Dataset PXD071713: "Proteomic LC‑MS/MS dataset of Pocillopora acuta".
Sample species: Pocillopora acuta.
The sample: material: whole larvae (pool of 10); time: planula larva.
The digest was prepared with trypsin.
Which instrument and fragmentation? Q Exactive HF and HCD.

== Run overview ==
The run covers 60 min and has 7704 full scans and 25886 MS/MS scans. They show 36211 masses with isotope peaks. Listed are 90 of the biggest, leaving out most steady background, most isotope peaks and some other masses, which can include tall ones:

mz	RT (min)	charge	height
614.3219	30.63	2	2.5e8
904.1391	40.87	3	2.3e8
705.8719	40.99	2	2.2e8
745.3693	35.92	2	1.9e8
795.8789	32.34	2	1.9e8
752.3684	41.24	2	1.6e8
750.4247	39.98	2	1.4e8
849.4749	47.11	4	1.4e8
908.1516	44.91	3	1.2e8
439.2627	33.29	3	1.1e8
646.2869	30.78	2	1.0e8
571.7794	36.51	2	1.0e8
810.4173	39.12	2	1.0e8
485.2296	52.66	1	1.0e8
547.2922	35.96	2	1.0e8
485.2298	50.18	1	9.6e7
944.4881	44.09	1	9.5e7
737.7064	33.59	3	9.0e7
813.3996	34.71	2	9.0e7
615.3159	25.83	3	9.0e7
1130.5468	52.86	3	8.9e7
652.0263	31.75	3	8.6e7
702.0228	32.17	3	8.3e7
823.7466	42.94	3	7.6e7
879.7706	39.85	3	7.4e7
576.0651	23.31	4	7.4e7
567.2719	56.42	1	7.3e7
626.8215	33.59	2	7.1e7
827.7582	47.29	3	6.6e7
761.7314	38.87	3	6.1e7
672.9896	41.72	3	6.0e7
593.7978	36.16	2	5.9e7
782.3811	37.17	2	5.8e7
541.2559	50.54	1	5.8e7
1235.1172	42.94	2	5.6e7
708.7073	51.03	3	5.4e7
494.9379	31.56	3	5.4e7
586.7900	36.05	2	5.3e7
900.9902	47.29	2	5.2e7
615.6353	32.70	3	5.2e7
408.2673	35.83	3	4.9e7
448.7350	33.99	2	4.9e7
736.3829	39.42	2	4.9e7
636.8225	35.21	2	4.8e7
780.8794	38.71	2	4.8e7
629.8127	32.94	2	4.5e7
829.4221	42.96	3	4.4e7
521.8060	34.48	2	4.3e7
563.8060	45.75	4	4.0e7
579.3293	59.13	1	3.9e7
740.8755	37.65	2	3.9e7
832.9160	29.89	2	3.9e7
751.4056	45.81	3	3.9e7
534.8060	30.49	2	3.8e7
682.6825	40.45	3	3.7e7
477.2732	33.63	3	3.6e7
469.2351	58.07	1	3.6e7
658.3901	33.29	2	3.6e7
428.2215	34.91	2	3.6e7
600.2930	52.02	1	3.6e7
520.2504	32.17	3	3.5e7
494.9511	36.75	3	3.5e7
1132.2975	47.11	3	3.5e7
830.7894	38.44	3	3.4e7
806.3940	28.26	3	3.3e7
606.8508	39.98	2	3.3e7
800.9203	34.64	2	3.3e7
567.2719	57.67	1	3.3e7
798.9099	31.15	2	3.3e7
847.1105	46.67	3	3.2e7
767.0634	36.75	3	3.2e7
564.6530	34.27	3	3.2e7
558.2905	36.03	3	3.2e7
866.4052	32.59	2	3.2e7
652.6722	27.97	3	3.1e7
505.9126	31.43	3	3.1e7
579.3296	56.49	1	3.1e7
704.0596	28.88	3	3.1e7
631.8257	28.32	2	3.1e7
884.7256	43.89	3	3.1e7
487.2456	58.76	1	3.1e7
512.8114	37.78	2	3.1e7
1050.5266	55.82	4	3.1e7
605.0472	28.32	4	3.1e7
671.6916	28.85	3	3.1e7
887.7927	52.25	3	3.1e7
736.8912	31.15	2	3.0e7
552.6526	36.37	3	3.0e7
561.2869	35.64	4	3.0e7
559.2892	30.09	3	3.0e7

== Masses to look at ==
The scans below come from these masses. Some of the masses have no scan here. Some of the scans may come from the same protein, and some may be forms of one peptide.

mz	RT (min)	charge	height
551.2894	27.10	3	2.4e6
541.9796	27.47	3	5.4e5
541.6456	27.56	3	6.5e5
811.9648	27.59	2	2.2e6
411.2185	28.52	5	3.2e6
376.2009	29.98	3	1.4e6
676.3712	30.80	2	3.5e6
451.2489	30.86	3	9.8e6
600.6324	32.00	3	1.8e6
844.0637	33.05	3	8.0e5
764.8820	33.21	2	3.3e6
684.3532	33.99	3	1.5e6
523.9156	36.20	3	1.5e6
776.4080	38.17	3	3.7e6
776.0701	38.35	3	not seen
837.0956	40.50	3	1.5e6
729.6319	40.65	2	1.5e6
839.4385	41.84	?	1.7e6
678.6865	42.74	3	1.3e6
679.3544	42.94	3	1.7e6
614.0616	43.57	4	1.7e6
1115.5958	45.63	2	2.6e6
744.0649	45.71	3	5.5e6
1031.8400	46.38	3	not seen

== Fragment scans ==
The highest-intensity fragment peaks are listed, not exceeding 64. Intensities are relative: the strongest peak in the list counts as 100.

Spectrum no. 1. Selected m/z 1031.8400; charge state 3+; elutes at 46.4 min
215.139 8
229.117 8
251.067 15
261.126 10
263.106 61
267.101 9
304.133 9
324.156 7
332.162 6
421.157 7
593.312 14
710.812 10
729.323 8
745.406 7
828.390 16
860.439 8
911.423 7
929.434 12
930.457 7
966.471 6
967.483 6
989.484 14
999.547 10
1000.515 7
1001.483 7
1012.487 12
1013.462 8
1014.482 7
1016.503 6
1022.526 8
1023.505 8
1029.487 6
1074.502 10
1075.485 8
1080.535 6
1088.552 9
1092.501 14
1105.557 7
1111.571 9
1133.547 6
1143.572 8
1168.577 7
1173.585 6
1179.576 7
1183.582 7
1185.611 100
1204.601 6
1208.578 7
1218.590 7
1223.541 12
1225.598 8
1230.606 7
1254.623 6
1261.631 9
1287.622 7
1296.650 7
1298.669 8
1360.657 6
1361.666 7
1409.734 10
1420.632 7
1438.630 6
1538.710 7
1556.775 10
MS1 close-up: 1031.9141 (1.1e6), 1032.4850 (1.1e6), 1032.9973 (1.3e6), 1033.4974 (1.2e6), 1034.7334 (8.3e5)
Peak labels: 745.406 [y6], 860.439 [y7 +D], 989.484 [y8 +E], 1088.552 [y9 +V], 1185.611 [y10 +P], 593.312 [y10++], 1556.775 [y13 +EEI], 1001.483 [y17++], 1133.547 [y19++ +TY], 729.323 [b6], 828.390 [b7 +V], 929.434 [b8 +T], 1092.501 [b9 +Y], 1223.541 [b10 +M], 1438.630 [b12 +NT], 1168.577 [y10-NH3], 1409.734 [y12-H2O], 911.423 [b8-H2O], 1074.502 [b9-H2O], 1420.632 [b12-H2O], 710.812 [b12-H2O++], 215.139 [internal IT], 229.117 [internal VE]
Rank 1: SHIEDFVTYMNTVEEIPVEDDQIITR (prob. 0.90)
Protein: ZP domain-containing protein (pdam_00019563, A0A3M6UFF7, Pocillopora damicornis)

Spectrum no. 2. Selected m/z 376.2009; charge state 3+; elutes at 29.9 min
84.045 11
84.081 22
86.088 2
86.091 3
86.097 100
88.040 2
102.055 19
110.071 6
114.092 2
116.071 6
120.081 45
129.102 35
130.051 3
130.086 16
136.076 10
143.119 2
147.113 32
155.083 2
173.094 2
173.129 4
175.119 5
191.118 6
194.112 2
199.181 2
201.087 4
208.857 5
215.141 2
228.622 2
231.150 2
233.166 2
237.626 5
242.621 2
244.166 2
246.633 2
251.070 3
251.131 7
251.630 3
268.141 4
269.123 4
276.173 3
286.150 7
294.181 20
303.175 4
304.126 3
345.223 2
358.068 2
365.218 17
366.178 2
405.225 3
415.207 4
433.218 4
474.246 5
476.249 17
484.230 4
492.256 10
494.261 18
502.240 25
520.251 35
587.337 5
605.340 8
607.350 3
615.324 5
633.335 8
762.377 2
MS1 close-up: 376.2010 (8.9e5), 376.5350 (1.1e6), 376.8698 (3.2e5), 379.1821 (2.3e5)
Peak labels: 147.113 [y1 +K], 294.181 [y2 +F], 365.218 [y3 +A], 494.261 [y4 +E], 607.350 [y5 +L], 286.150 [b2 +ER], 433.218 [b3 +F], 520.251 [b4 +S], 633.335 [b5 +L], 762.377 [b6 +E], 129.102 [y1-H2O], 130.086 [y1-NH3], 476.249 [y4-H2O], 268.141 [b2-H2O], 269.123 [b2-NH3], 415.207 [b3-H2O], 502.240 [b4-H2O], 615.324 [b5-H2O], 102.055 [a1], 405.225 [a3], 492.256 [a4], 605.340 [a5], 173.094 [internal EA-CO], 201.087 [internal EA], 84.045 [immonium E-H2O], 84.081 [immonium K-NH3], 86.097 [immonium L/I], 120.081 [immonium F]
Rank 1: ERFSLEAFK (prob. 0.99)
Protein: ZP domain-containing protein (pdam_00019563, A0A3M6UFF7, Pocillopora damicornis)

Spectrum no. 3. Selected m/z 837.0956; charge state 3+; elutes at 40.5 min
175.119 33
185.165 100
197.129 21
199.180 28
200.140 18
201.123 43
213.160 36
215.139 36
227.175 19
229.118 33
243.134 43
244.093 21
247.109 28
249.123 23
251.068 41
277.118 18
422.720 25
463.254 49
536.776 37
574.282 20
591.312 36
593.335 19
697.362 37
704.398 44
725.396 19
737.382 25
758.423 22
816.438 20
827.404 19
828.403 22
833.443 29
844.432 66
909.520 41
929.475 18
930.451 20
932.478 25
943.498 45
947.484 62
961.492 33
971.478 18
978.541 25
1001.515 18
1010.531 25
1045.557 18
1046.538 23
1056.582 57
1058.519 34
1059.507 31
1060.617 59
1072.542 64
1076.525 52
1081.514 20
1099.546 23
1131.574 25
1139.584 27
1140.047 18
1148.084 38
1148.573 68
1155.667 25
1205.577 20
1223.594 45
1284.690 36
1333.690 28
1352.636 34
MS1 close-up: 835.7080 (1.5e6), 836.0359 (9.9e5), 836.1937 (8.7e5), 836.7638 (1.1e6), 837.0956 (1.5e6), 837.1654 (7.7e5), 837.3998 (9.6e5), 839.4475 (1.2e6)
Peak labels: 463.254 [y5], 591.312 [y6 +Q], 704.398 [y7 +L], 833.443 [y8 +E], 947.484 [y9 +N], 1076.525 [y10 +E], 1223.594 [y11 +F], 1352.636 [y12 +E], 1099.546 [y20++], 1148.084 [y21++ +P], 213.160 [b2 +LV], 725.396 [b7], 909.520 [b9 +IA], 1056.582 [b10 +F], 1155.667 [b11 +V], 1284.690 [b12 +E], 200.140 [y2-H2O], 201.123 [y2-NH3], 574.282 [y6-NH3], 929.475 [y9-H2O], 930.451 [y9-NH3], 1058.519 [y10-H2O], 1059.507 [y10-NH3], 1205.577 [y11-H2O], 593.335 [b6-NH3], 185.165 [a2], 197.129 [internal VP], 215.139 [internal EL-CO], 229.118 [internal DI], 243.134 [internal EL], 244.093 [internal EN], 249.123 [internal EF-CO], 277.118 [internal EF]
Rank 1: LVPGRSDIAFVEFENELQSGTAK selected as M+2 (prob. 0.99)
Protein: RRM domain-containing protein (pdam_00007958, A0A3M6UEZ3, Pocillopora damicornis)

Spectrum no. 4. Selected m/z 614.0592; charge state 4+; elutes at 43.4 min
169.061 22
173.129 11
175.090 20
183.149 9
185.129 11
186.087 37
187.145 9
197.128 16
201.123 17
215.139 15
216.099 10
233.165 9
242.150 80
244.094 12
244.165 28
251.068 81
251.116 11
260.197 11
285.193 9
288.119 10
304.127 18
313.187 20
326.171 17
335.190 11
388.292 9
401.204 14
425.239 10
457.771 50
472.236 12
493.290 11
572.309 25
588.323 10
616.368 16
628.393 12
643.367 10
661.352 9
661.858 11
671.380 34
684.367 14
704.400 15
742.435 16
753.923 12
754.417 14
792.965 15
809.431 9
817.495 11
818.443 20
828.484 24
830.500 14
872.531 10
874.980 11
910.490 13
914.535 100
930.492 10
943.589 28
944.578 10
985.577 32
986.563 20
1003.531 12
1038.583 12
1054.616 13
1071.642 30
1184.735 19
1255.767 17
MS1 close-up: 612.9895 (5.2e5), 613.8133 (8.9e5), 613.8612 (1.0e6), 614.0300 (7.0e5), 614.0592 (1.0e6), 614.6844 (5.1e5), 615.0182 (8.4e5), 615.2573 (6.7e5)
Peak labels: 335.190 [y3 +TSK], 910.490 [y8], 1038.583 [y9 +K], 588.323 [y10++ +H], 661.858 [y11++ +F], 753.923 [y13++ +AL], 818.443 [y14++ +E], 874.980 [y15++ +L], 1003.531 [y17++ +EQ], 809.431 [y14-H2O++], 930.492 [y16-NH3++], 175.090 [a2], 754.417 [y13++ 13C]
Rank 1: AMN[Deamidated]EEQLEALFHKYGEIITSK selected as M+1 (prob. 0.50) or AMNEEQLEALFHKYGEIITSK selected as M+2 (prob. 0.35)
A deamidated peptide is hard to tell from a heavier isotope of the unmodified one.
Protein: RRM domain-containing protein (pdam_00013247, A0A3M6TIX3, Pocillopora damicornis)

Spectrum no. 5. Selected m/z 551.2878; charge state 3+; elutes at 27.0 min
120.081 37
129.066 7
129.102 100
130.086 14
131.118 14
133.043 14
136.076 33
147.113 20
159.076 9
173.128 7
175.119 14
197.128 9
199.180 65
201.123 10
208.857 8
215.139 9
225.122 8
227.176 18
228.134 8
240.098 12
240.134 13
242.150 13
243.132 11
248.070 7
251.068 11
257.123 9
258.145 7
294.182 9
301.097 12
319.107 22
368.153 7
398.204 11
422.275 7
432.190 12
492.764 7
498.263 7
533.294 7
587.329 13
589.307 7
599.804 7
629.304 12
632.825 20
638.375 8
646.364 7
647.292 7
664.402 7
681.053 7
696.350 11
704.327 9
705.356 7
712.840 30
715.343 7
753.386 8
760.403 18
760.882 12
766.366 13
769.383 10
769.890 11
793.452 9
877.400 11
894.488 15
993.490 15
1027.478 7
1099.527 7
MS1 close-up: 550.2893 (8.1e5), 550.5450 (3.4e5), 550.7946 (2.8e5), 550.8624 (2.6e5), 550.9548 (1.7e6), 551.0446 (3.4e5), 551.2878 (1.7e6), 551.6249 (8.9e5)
Peak labels: 147.113 [y1 +K], 294.182 [y2 +F], 422.275 [y3 +K], 664.402 [y5 +LE], 793.452 [y6 +E], 894.488 [y7 +T], 705.356 [y11++], 769.383 [y12++ +Q], 242.150 [b2 +IQ], 498.263 [b4 +QQ], 629.304 [b5 +M], 129.102 [y1-H2O], 130.086 [y1-NH3], 632.825 [y10-NH3++], 696.350 [y11-H2O++], 760.882 [y12-NH3++], 225.122 [b2-NH3], 120.081 [immonium F], 769.890 [y12++ 13C]
Rank 1: IQQQMQTELEKFK selected as M+1 (prob. 0.99)
Protein: Prefoldin subunit 6 (pdam_00010095, A0A3M6V2X9, Pocillopora damicornis)

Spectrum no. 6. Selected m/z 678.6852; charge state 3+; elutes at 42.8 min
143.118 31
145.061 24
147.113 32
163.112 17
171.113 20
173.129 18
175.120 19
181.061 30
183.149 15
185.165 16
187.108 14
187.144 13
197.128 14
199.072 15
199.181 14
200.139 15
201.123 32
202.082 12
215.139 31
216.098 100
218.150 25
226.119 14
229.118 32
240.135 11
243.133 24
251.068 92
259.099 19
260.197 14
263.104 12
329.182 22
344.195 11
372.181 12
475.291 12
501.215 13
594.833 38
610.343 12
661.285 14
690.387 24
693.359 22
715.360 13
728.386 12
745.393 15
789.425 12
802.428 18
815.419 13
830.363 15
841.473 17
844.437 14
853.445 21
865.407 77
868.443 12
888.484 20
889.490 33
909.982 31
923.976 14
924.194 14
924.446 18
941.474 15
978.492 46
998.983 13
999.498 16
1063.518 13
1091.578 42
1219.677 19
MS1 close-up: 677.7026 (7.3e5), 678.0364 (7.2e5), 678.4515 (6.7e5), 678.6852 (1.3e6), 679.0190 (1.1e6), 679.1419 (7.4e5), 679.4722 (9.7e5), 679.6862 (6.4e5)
Peak labels: 147.113 [y1 +K], 260.197 [y2 +L], 475.291 [y4 +SQ], 693.359 [y6 +SM], 865.407 [y8 +GD], 978.492 [y9 +L], 1091.578 [y10 +L], 1219.677 [y11 +K], 610.343 [y11++], 853.445 [y15++], 909.982 [y16++ +L], 216.098 [b2 +SQ], 329.182 [b3 +L], 844.437 [y15-H2O++], 199.072 [b2-NH3]
Rank 1: SQLEEEVKLLGDSMSQLK (prob. 0.99)
Protein: Prefoldin subunit 5 (pdam_00004873, A0A3M6TLX9, Pocillopora damicornis)

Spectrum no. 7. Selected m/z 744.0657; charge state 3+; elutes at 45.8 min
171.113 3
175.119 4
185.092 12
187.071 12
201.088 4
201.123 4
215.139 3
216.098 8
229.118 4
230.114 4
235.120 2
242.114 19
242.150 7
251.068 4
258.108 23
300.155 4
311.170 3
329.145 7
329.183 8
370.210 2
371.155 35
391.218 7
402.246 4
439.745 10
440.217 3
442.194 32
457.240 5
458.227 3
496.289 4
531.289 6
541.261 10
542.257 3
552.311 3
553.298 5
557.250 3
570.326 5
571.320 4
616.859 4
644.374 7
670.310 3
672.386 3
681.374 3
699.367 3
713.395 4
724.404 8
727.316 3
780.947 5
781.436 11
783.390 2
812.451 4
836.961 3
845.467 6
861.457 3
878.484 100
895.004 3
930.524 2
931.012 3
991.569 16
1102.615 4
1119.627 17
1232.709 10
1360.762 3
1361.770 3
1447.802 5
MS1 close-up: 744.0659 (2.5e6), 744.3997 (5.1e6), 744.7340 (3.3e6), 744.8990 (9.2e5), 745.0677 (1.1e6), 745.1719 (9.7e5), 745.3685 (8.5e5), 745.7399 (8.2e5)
Peak labels: 175.119 [y1 +R], 402.246 [y3 +NL], 531.289 [y4 +E], 644.374 [y5 +L], 781.436 [y6 +H], 391.218 [y6++], 878.484 [y7 +P], 439.745 [y7++], 991.569 [y8 +I], 496.289 [y8++], 1119.627 [y9 +Q], 1232.709 [y10 +L], 616.859 [y10++], 1360.762 [y11 +Q], 1447.802 [y12 +S], 724.404 [y12++], 780.947 [y13++ +L], 845.467 [y14++ +E], 895.004 [y15++ +V], 930.524 [y16++ +A], 185.092 [b2 +[Acetyl]-AA], 242.114 [b3 +G], 371.155 [b4 +E], 442.194 [b5 +A], 541.261 [b6 +V], 670.310 [b7 +E], 783.390 [b8 +L], 861.457 [y7-NH3], 836.961 [y14-NH3++], 171.113 [internal AV], 187.071 [internal GE], 201.088 [internal EA], 201.123 [internal LS], 216.098 [internal SQ], 229.118 [internal VE], 235.120 [internal PH], 242.150 [internal QL], 258.108 [internal AGE], 300.155 [internal EAV], 311.170 [internal LSQ-H2O], 329.145 [internal AGEA], 329.183 [internal LSQ], 370.210 [internal QLQ], 457.240 [internal SQLQ], 458.227 [internal ELSQ], 1361.770 [y11 13C]
Rank 1: [Acetyl]-AAGEAVELSQLQIPHLENLR (prob. 0.99)
Protein: Prefoldin subunit 5 (pdam_00004873, A0A3M6TLX9, Pocillopora damicornis)

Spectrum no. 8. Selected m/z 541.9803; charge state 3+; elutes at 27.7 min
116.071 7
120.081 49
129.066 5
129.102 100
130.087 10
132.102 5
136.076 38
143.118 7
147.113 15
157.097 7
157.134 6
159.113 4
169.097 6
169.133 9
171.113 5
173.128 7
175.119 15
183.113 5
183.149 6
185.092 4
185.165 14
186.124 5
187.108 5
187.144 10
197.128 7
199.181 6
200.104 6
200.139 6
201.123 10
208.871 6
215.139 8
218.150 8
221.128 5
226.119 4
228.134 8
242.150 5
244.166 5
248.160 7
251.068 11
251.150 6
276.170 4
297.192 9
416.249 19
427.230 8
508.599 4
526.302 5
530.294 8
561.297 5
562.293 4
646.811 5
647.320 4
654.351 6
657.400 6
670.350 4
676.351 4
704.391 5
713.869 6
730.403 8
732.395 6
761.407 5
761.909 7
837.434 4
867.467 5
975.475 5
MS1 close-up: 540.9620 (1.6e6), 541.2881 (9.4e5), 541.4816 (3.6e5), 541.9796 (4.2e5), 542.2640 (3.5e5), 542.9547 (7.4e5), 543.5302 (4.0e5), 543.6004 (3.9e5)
Peak labels: 248.160 [y2 +KT], 416.249 [y4 +PA], 228.134 [b2 +VQ], 427.230 [b4 +AQ], 526.302 [b5 +V], 654.351 [b6 +Q], 116.071 [y2-NH3++], 200.139 [a2]
Rank 1: VQAQVQAQLGAIPAKT selected as M+1 (prob. 0.85)
Protein: Prefoldin subunit 5 (pdam_00004873, A0A3M6TLX9, Pocillopora damicornis)

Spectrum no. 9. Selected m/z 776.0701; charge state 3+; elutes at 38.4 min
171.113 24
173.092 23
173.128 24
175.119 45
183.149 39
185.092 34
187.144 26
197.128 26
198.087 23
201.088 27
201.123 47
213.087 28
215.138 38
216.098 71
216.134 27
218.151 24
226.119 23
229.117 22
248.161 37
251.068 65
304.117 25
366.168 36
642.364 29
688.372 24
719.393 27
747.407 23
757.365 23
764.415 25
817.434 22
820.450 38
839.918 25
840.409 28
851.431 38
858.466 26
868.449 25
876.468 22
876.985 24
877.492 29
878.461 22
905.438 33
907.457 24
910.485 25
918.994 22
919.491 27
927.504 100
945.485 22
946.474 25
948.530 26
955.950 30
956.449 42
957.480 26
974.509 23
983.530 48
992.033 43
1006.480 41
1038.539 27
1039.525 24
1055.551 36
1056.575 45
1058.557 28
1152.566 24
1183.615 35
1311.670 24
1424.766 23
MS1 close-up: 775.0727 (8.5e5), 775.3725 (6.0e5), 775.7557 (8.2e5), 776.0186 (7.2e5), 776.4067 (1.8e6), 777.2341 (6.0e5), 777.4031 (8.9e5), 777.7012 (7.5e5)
Peak labels: 248.161 [y2 +TK], 927.504 [y7], 1055.551 [y8 +Q], 1183.615 [y9 +Q], 1311.670 [y10 +Q], 1424.766 [y11 +L], 820.450 [y13++ +SK], 876.985 [y14++ +L], 992.033 [y16++ +ET], 216.098 [b3 +GAS], 747.407 [y6-NH3], 1038.539 [y8-NH3], 918.994 [y15-NH3++], 983.530 [y16-NH3++], 198.087 [b3-H2O], 877.492 [y14++ 13C], 919.491 [y15-NH3++ 13C]
Rank 1: GASQETLSKLQQQYQQFLTK (prob. 0.99)
Protein: Prefoldin subunit 6 (pdam_00010095, A0A3M6V2X9, Pocillopora damicornis)

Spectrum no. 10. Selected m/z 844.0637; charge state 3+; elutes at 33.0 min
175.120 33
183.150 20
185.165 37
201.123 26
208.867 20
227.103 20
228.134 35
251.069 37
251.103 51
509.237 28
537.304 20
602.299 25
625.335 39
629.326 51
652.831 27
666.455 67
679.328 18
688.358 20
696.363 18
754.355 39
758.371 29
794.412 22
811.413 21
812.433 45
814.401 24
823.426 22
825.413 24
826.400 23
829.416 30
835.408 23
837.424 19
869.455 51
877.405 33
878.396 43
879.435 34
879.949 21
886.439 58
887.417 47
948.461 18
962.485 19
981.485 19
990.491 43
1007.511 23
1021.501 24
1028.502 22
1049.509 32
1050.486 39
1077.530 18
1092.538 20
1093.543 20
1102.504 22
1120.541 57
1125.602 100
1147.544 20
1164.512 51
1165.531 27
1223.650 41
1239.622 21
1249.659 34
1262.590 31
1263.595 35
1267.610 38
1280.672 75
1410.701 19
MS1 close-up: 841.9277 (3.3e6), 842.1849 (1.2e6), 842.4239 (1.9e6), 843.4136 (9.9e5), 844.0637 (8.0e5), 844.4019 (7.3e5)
Peak labels: 629.326 [y6], 758.371 [y7 +E], 887.417 [y8 +E], 1050.486 [y9 +Y], 1164.512 [y10 +N], 1263.595 [y11 +V], 829.416 [b8], 886.439 [b9 +G], 1049.509 [b10 +Y], 1120.541 [b11 +A], 1267.610 [b12 +F], 201.123 [y2-NH3], 811.413 [b8-H2O], 878.396 [b16-NH3++], 1239.622 [a12]
Rank 1: DRVSGNSLGYAFVNYEEPDQAAK (prob. 0.90)
Protein: RRM domain-containing protein (pdam_00013247, A0A3M6TIX3, Pocillopora damicornis)

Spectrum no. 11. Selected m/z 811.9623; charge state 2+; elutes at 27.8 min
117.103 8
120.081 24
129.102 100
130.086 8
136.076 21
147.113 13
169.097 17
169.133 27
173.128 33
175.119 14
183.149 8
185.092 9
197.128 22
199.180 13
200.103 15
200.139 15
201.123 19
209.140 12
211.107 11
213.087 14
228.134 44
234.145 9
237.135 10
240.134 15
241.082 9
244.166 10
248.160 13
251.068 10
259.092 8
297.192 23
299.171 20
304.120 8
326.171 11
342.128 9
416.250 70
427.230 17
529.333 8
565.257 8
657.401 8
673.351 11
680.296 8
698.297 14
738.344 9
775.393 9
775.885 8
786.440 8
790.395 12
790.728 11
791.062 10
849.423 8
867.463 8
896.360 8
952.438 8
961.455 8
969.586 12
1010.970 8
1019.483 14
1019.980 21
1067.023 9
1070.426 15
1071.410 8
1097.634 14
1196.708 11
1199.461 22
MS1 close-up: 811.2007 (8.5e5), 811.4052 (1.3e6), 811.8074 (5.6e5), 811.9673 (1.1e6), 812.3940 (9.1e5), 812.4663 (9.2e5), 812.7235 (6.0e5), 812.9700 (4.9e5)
Peak labels: 248.160 [y2 +KT], 416.250 [y4 +PA], 529.333 [y5 +I], 657.401 [y7 +GA], 1097.634 [y11], 1196.708 [y12 +V], 228.134 [b2 +VQ], 299.171 [b3 +A], 427.230 [b4 +Q], 211.107 [b2-NH3], 200.139 [a2], 297.192 [internal PAK]
Rank 1: VQAQVQAQLGAIPAKT (prob. 0.99)
Protein: Prefoldin subunit 5 (pdam_00004873, A0A3M6TLX9, Pocillopora damicornis)

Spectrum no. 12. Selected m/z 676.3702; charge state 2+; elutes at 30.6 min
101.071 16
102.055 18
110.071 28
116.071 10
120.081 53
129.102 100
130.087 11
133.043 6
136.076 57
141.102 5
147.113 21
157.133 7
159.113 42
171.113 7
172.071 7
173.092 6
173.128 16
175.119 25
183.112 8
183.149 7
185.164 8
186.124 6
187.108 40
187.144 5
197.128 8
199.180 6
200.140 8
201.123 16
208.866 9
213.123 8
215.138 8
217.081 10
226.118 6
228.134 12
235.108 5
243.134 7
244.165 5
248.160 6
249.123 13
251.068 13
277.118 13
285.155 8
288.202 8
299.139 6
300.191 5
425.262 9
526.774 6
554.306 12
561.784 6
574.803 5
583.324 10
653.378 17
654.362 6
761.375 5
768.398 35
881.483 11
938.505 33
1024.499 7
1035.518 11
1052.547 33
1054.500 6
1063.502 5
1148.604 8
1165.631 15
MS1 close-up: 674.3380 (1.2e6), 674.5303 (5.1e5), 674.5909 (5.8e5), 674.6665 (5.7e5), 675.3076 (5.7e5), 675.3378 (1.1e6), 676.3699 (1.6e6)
Peak labels: 175.119 [y1 +R], 288.202 [y2 +I], 425.262 [y3 +H], 554.306 [y4 +E], 653.378 [y5 +V], 768.398 [y6 +D], 881.483 [y7 +L], 938.505 [y8 +G], 1052.547 [y9 +N], 526.774 [y9++], 1165.631 [y10 +L], 583.324 [y10++], 187.108 [b2 +SV], 300.191 [b3 +L], 1035.518 [y9-NH3], 1148.604 [y10-NH3], 574.803 [y10-NH3++], 159.113 [a2], 285.155 [internal LNG], 102.055 [immonium E], 110.071 [immonium H]
Rank 1: SVLNGLDVEHIR (prob. 0.99)
Protein: ZP domain-containing protein (pdam_00019563, A0A3M6UFF7, Pocillopora damicornis)

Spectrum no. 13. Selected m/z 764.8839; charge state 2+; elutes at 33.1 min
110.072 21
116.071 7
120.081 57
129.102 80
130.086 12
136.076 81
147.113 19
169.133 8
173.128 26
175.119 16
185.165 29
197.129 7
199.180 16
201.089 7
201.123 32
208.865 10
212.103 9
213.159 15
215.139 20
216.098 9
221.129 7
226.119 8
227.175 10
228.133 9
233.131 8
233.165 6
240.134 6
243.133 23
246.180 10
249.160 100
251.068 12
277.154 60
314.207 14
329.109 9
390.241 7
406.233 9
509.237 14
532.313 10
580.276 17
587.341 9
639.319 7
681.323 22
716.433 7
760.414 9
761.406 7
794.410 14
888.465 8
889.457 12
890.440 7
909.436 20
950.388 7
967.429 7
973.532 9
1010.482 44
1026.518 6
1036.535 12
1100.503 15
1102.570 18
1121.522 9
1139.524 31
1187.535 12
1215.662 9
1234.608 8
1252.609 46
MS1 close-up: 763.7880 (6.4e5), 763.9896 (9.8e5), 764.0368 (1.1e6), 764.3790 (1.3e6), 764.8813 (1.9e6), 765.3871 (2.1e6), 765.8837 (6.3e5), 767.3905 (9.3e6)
Peak labels: 147.113 [y1 +K], 406.233 [y4 +GTT], 509.237 [y5 +C], 580.276 [y6 +A], 681.323 [y7 +T], 794.410 [y8 +L], 909.436 [y9 +D], 1010.482 [y10 +T], 1139.524 [y11 +E], 1252.609 [y12 +L], 277.154 [b2 +YI], 390.241 [b3 +L], 129.102 [y1-H2O], 130.086 [y1-NH3], 1121.522 [y11-H2O], 1234.608 [y12-H2O], 249.160 [a2], 197.129 [internal LT-H2O], 199.180 [internal IL-CO], 215.139 [internal LT], 227.175 [internal IL], 243.133 [internal LE], 136.076 [immonium Y]
Rank 1: YILETDLTACGTTK (prob. 0.90)
Protein: ZP domain-containing protein (pdam_00019563, A0A3M6UFF7, Pocillopora damicornis)

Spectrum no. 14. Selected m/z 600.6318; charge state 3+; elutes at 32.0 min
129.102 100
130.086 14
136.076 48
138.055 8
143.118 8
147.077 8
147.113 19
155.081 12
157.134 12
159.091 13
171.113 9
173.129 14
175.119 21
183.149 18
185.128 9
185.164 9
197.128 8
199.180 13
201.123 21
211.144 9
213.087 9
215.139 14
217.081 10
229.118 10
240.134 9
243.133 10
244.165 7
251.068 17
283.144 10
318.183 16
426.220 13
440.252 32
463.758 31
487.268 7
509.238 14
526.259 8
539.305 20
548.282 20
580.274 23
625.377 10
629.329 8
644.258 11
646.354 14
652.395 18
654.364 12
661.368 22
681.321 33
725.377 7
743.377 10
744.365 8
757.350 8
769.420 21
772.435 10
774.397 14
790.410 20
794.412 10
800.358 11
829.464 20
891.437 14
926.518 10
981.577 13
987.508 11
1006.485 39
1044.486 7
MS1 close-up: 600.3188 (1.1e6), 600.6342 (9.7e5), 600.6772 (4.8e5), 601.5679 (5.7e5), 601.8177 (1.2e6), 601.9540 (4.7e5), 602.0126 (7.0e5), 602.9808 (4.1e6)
Against scan 13, the neutral mass is about 271.12 Da heavier. The peaks in common include that scan's y1, y5, y6, y7 and y8. Shifted by that mass: that scan's b2 to 548.282 (b4 here), b3 to 661.368 (b5 here).
Peak labels: 147.113 [y1 +K], 509.238 [y5], 580.274 [y6 +A], 681.321 [y7 +T], 794.412 [y8 +L], 548.282 [b4], 661.368 [b5 +L], 790.410 [b6 +E], 1006.485 [b8 +TD], 129.102 [y1-H2O], 130.086 [y1-NH3], 136.076 [immonium Y]
Rank 1: DRYILETDLTACGTTK (prob. 0.90)
Protein: ZP domain-containing protein (pdam_00019563, A0A3M6UFF7, Pocillopora damicornis)

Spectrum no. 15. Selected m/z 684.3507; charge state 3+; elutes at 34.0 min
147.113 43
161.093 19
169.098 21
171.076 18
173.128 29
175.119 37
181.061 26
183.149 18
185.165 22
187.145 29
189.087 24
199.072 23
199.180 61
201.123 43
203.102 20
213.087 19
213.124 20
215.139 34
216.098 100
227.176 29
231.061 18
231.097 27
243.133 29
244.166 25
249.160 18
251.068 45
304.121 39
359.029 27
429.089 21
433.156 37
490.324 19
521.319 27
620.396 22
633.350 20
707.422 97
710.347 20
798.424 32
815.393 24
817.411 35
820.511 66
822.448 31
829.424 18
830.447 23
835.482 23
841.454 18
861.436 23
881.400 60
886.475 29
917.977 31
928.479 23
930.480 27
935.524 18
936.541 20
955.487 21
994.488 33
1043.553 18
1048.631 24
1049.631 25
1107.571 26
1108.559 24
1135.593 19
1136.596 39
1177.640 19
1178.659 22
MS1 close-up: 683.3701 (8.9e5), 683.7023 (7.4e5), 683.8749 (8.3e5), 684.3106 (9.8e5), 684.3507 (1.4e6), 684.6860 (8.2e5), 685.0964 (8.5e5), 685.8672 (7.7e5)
Peak labels: 147.113 [y1 +K], 881.400 [y8], 994.488 [y9 +L], 1107.571 [y10 +L], 861.436 [y15++], 917.977 [y16++ +L], 216.098 [b2 +SQ], 199.072 [b2-NH3]
Rank 1: SQLEEEVKLLGDSM[Oxidation]SQLK selected as M+1 (prob. 0.90)
Protein: Prefoldin subunit 5 (pdam_00004873, A0A3M6TLX9, Pocillopora damicornis)

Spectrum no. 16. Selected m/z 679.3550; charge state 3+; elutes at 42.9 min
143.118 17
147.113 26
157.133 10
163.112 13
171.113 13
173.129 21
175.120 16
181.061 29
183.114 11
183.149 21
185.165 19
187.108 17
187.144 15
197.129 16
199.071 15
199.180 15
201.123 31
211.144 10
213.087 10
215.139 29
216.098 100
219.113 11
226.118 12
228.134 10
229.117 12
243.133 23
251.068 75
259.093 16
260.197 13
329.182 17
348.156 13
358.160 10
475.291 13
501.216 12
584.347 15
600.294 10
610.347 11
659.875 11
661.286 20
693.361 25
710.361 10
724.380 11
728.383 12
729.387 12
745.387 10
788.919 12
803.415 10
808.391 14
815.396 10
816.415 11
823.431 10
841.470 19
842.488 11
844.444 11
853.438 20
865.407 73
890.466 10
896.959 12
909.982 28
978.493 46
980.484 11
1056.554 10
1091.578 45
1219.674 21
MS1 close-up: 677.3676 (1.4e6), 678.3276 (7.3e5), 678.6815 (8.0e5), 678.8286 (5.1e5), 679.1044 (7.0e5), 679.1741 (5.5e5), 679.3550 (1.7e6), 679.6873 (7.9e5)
Peak labels: 147.113 [y1 +K], 260.197 [y2 +L], 475.291 [y4 +SQ], 693.361 [y6 +SM], 808.391 [y7 +D], 865.407 [y8 +G], 978.493 [y9 +L], 1091.578 [y10 +L], 1219.674 [y11 +K], 659.875 [y12++ +V], 788.919 [y14++ +EE], 853.438 [y15++ +E], 909.982 [y16++ +L], 216.098 [b2 +SQ], 329.182 [b3 +L], 1056.554 [b9], 199.071 [b2-NH3], 815.396 [b15-NH3++], 143.118 [internal LG-CO], 171.113 [internal LG], 201.123 [internal EV-CO], 215.139 [internal LE-CO], 229.117 [internal EV], 243.133 [internal LE], 259.093 [internal EE], 358.160 [internal EEV], 501.216 [internal LEEE]
Rank 1: SQLEEEVKLLGDSMSQLK selected as M+2 (prob. 0.99)
Protein: Prefoldin subunit 5 (pdam_00004873, A0A3M6TLX9, Pocillopora damicornis)

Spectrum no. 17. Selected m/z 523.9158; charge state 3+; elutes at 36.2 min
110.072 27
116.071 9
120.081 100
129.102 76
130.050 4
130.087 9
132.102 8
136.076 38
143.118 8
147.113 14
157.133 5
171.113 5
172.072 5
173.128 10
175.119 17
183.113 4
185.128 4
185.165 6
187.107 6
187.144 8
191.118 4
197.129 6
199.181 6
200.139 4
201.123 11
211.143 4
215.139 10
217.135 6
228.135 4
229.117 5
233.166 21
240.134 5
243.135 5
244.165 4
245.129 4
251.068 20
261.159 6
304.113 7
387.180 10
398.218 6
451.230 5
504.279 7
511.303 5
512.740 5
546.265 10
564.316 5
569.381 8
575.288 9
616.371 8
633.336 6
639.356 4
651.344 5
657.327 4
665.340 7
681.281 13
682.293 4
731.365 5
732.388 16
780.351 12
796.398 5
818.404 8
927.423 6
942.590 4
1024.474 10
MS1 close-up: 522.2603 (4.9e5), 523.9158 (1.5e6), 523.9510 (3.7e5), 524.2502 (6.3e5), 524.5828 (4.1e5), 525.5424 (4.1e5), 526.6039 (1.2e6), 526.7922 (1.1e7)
Peak labels: 147.113 [y1 +K], 387.180 [y3 +HC], 681.281 [y5 +YM], 780.351 [y6 +V], 927.423 [y7 +F], 1024.474 [y8 +P], 512.740 [y8++], 261.159 [b2 +FL], 546.265 [b5 +GNN], 129.102 [y1-H2O], 130.087 [y1-NH3], 233.166 [a2], 143.118 [internal LG-CO], 171.113 [internal LG], 172.072 [internal GN], 217.135 [internal PF-CO], 245.129 [internal PF], 110.072 [immonium H], 120.081 [immonium F], 136.076 [immonium Y]
Rank 1: FLGNNPFVYMHCK (prob. 0.90)
Protein: ZP domain-containing protein (pdam_00019563, A0A3M6UFF7, Pocillopora damicornis)

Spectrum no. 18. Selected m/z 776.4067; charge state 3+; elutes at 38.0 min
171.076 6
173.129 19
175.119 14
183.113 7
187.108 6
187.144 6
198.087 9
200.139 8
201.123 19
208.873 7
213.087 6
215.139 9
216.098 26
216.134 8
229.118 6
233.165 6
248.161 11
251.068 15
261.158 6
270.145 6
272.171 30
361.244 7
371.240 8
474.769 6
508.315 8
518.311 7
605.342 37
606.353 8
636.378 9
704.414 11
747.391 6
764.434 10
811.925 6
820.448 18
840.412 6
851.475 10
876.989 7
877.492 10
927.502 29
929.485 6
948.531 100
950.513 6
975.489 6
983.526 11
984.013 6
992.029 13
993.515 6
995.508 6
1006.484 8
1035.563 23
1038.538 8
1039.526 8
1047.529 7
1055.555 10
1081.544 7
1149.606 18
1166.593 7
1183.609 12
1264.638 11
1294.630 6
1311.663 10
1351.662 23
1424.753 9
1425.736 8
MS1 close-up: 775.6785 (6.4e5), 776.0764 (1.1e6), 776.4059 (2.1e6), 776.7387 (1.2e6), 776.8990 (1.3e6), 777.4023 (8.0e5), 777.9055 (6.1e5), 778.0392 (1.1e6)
Peak labels: 248.161 [y2 +TK], 361.244 [y3 +L], 508.315 [y4 +F], 636.378 [y5 +Q], 764.434 [y6 +Q], 927.502 [y7 +Y], 1055.555 [y8 +Q], 1183.609 [y9 +Q], 1311.663 [y10 +Q], 1424.753 [y11 +L], 820.448 [y13++ +SK], 876.989 [y14++ +L], 992.029 [y16++ +ET], 216.098 [b3 +GAS], 747.391 [y6-NH3], 1038.538 [y8-NH3], 1166.593 [y9-NH3], 1294.630 [y10-NH3], 811.925 [y13-NH3++], 983.526 [y16-NH3++], 1047.529 [y17-NH3++], 198.087 [b3-H2O], 1081.544 [b19-H2O++], 877.492 [y14++ 13C]
Rank 1: GASQETLSKLQQQYQQFLTK selected as M+1 (prob. 0.98)
Protein: Prefoldin subunit 6 (pdam_00010095, A0A3M6V2X9, Pocillopora damicornis)

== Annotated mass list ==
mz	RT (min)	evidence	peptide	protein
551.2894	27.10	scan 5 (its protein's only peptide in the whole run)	IQQQMQTELEKFK selected as M+1	Prefoldin subunit 6 (A0A3M6V2X9) (rests on one peptide)
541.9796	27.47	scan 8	VQAQVQAQLGAIPAKT selected as M+1	Prefoldin subunit 5 (A0A3M6TLX9)
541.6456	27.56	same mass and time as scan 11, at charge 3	VQAQVQAQLGAIPAKT	Prefoldin subunit 5 (A0A3M6TLX9)
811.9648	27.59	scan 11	VQAQVQAQLGAIPAKT	Prefoldin subunit 5 (A0A3M6TLX9)
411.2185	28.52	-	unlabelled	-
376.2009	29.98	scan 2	ERFSLEAFK	ZP domain-containing protein (A0A3M6UFF7)
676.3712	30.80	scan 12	SVLNGLDVEHIR	ZP domain-containing protein (A0A3M6UFF7)
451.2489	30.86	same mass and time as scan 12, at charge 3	SVLNGLDVEHIR	ZP domain-containing protein (A0A3M6UFF7)
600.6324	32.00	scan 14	DRYILETDLTACGTTK	ZP domain-containing protein (A0A3M6UFF7)
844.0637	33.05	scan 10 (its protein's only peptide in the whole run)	DRVSGNSLGYAFVNYEEPDQAAK	RRM domain-containing protein (A0A3M6TIX3) (rests on one peptide)
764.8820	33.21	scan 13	YILETDLTACGTTK	ZP domain-containing protein (A0A3M6UFF7)
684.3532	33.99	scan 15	SQLEEEVKLLGDSM[Oxidation]SQLK selected as M+1	Prefoldin subunit 5 (A0A3M6TLX9)
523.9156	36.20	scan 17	FLGNNPFVYMHCK	ZP domain-containing protein (A0A3M6UFF7)
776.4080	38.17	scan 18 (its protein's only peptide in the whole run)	GASQETLSKLQQQYQQFLTK selected as M+1	Prefoldin subunit 6 (A0A3M6V2X9) (rests on one peptide)
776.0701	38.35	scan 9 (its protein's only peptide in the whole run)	GASQETLSKLQQQYQQFLTK	Prefoldin subunit 6 (A0A3M6V2X9) (rests on one peptide)
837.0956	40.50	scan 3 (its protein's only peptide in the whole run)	LVPGRSDIAFVEFENELQSGTAK selected as M+2	RRM domain-containing protein (A0A3M6UEZ3) (rests on one peptide)
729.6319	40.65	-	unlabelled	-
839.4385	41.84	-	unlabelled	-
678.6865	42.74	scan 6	SQLEEEVKLLGDSMSQLK	Prefoldin subunit 5 (A0A3M6TLX9)
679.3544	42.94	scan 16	SQLEEEVKLLGDSMSQLK selected as M+2	Prefoldin subunit 5 (A0A3M6TLX9)
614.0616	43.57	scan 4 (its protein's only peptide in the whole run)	AMN[Deamidated]EEQLEALFHKYGEIITSK selected as M+1 (uncertain)	RRM domain-containing protein (A0A3M6TIX3) (rests on one peptide)
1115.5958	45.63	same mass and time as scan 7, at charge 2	[Acetyl]-AAGEAVELSQLQIPHLENLR	Prefoldin subunit 5 (A0A3M6TLX9)
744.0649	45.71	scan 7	[Acetyl]-AAGEAVELSQLQIPHLENLR	Prefoldin subunit 5 (A0A3M6TLX9)
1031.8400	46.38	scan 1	SHIEDFVTYMNTVEEIPVEDDQIITR	ZP domain-containing protein (A0A3M6UFF7)

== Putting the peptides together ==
- Scans 1, 2, 12, 13, 14 and 17: 6 peptides of ZP domain-containing protein (pdam_00019563, A0A3M6UFF7, Pocillopora damicornis). These scans cover residues 91-102, 117-158 and 288-309 of its 424 residues.
- Scans 4 and 10: 2 peptides of RRM domain-containing protein (pdam_00013247, A0A3M6TIX3, Pocillopora damicornis). These scans cover residues 59-81 and 121-141 of its 355 residues.
- Scans 5, 9 and 18: 2 peptides of Prefoldin subunit 6 (pdam_00010095, A0A3M6V2X9, Pocillopora damicornis). These scans cover residues 8-20 and 105-124 of its 129 residues.
- Scans 6, 7, 8, 11, 15 and 16: 3 peptides of Prefoldin subunit 5 (pdam_00004873, A0A3M6TLX9, Pocillopora damicornis). These scans cover residues 2-39 and 141-156 of its 156 residues.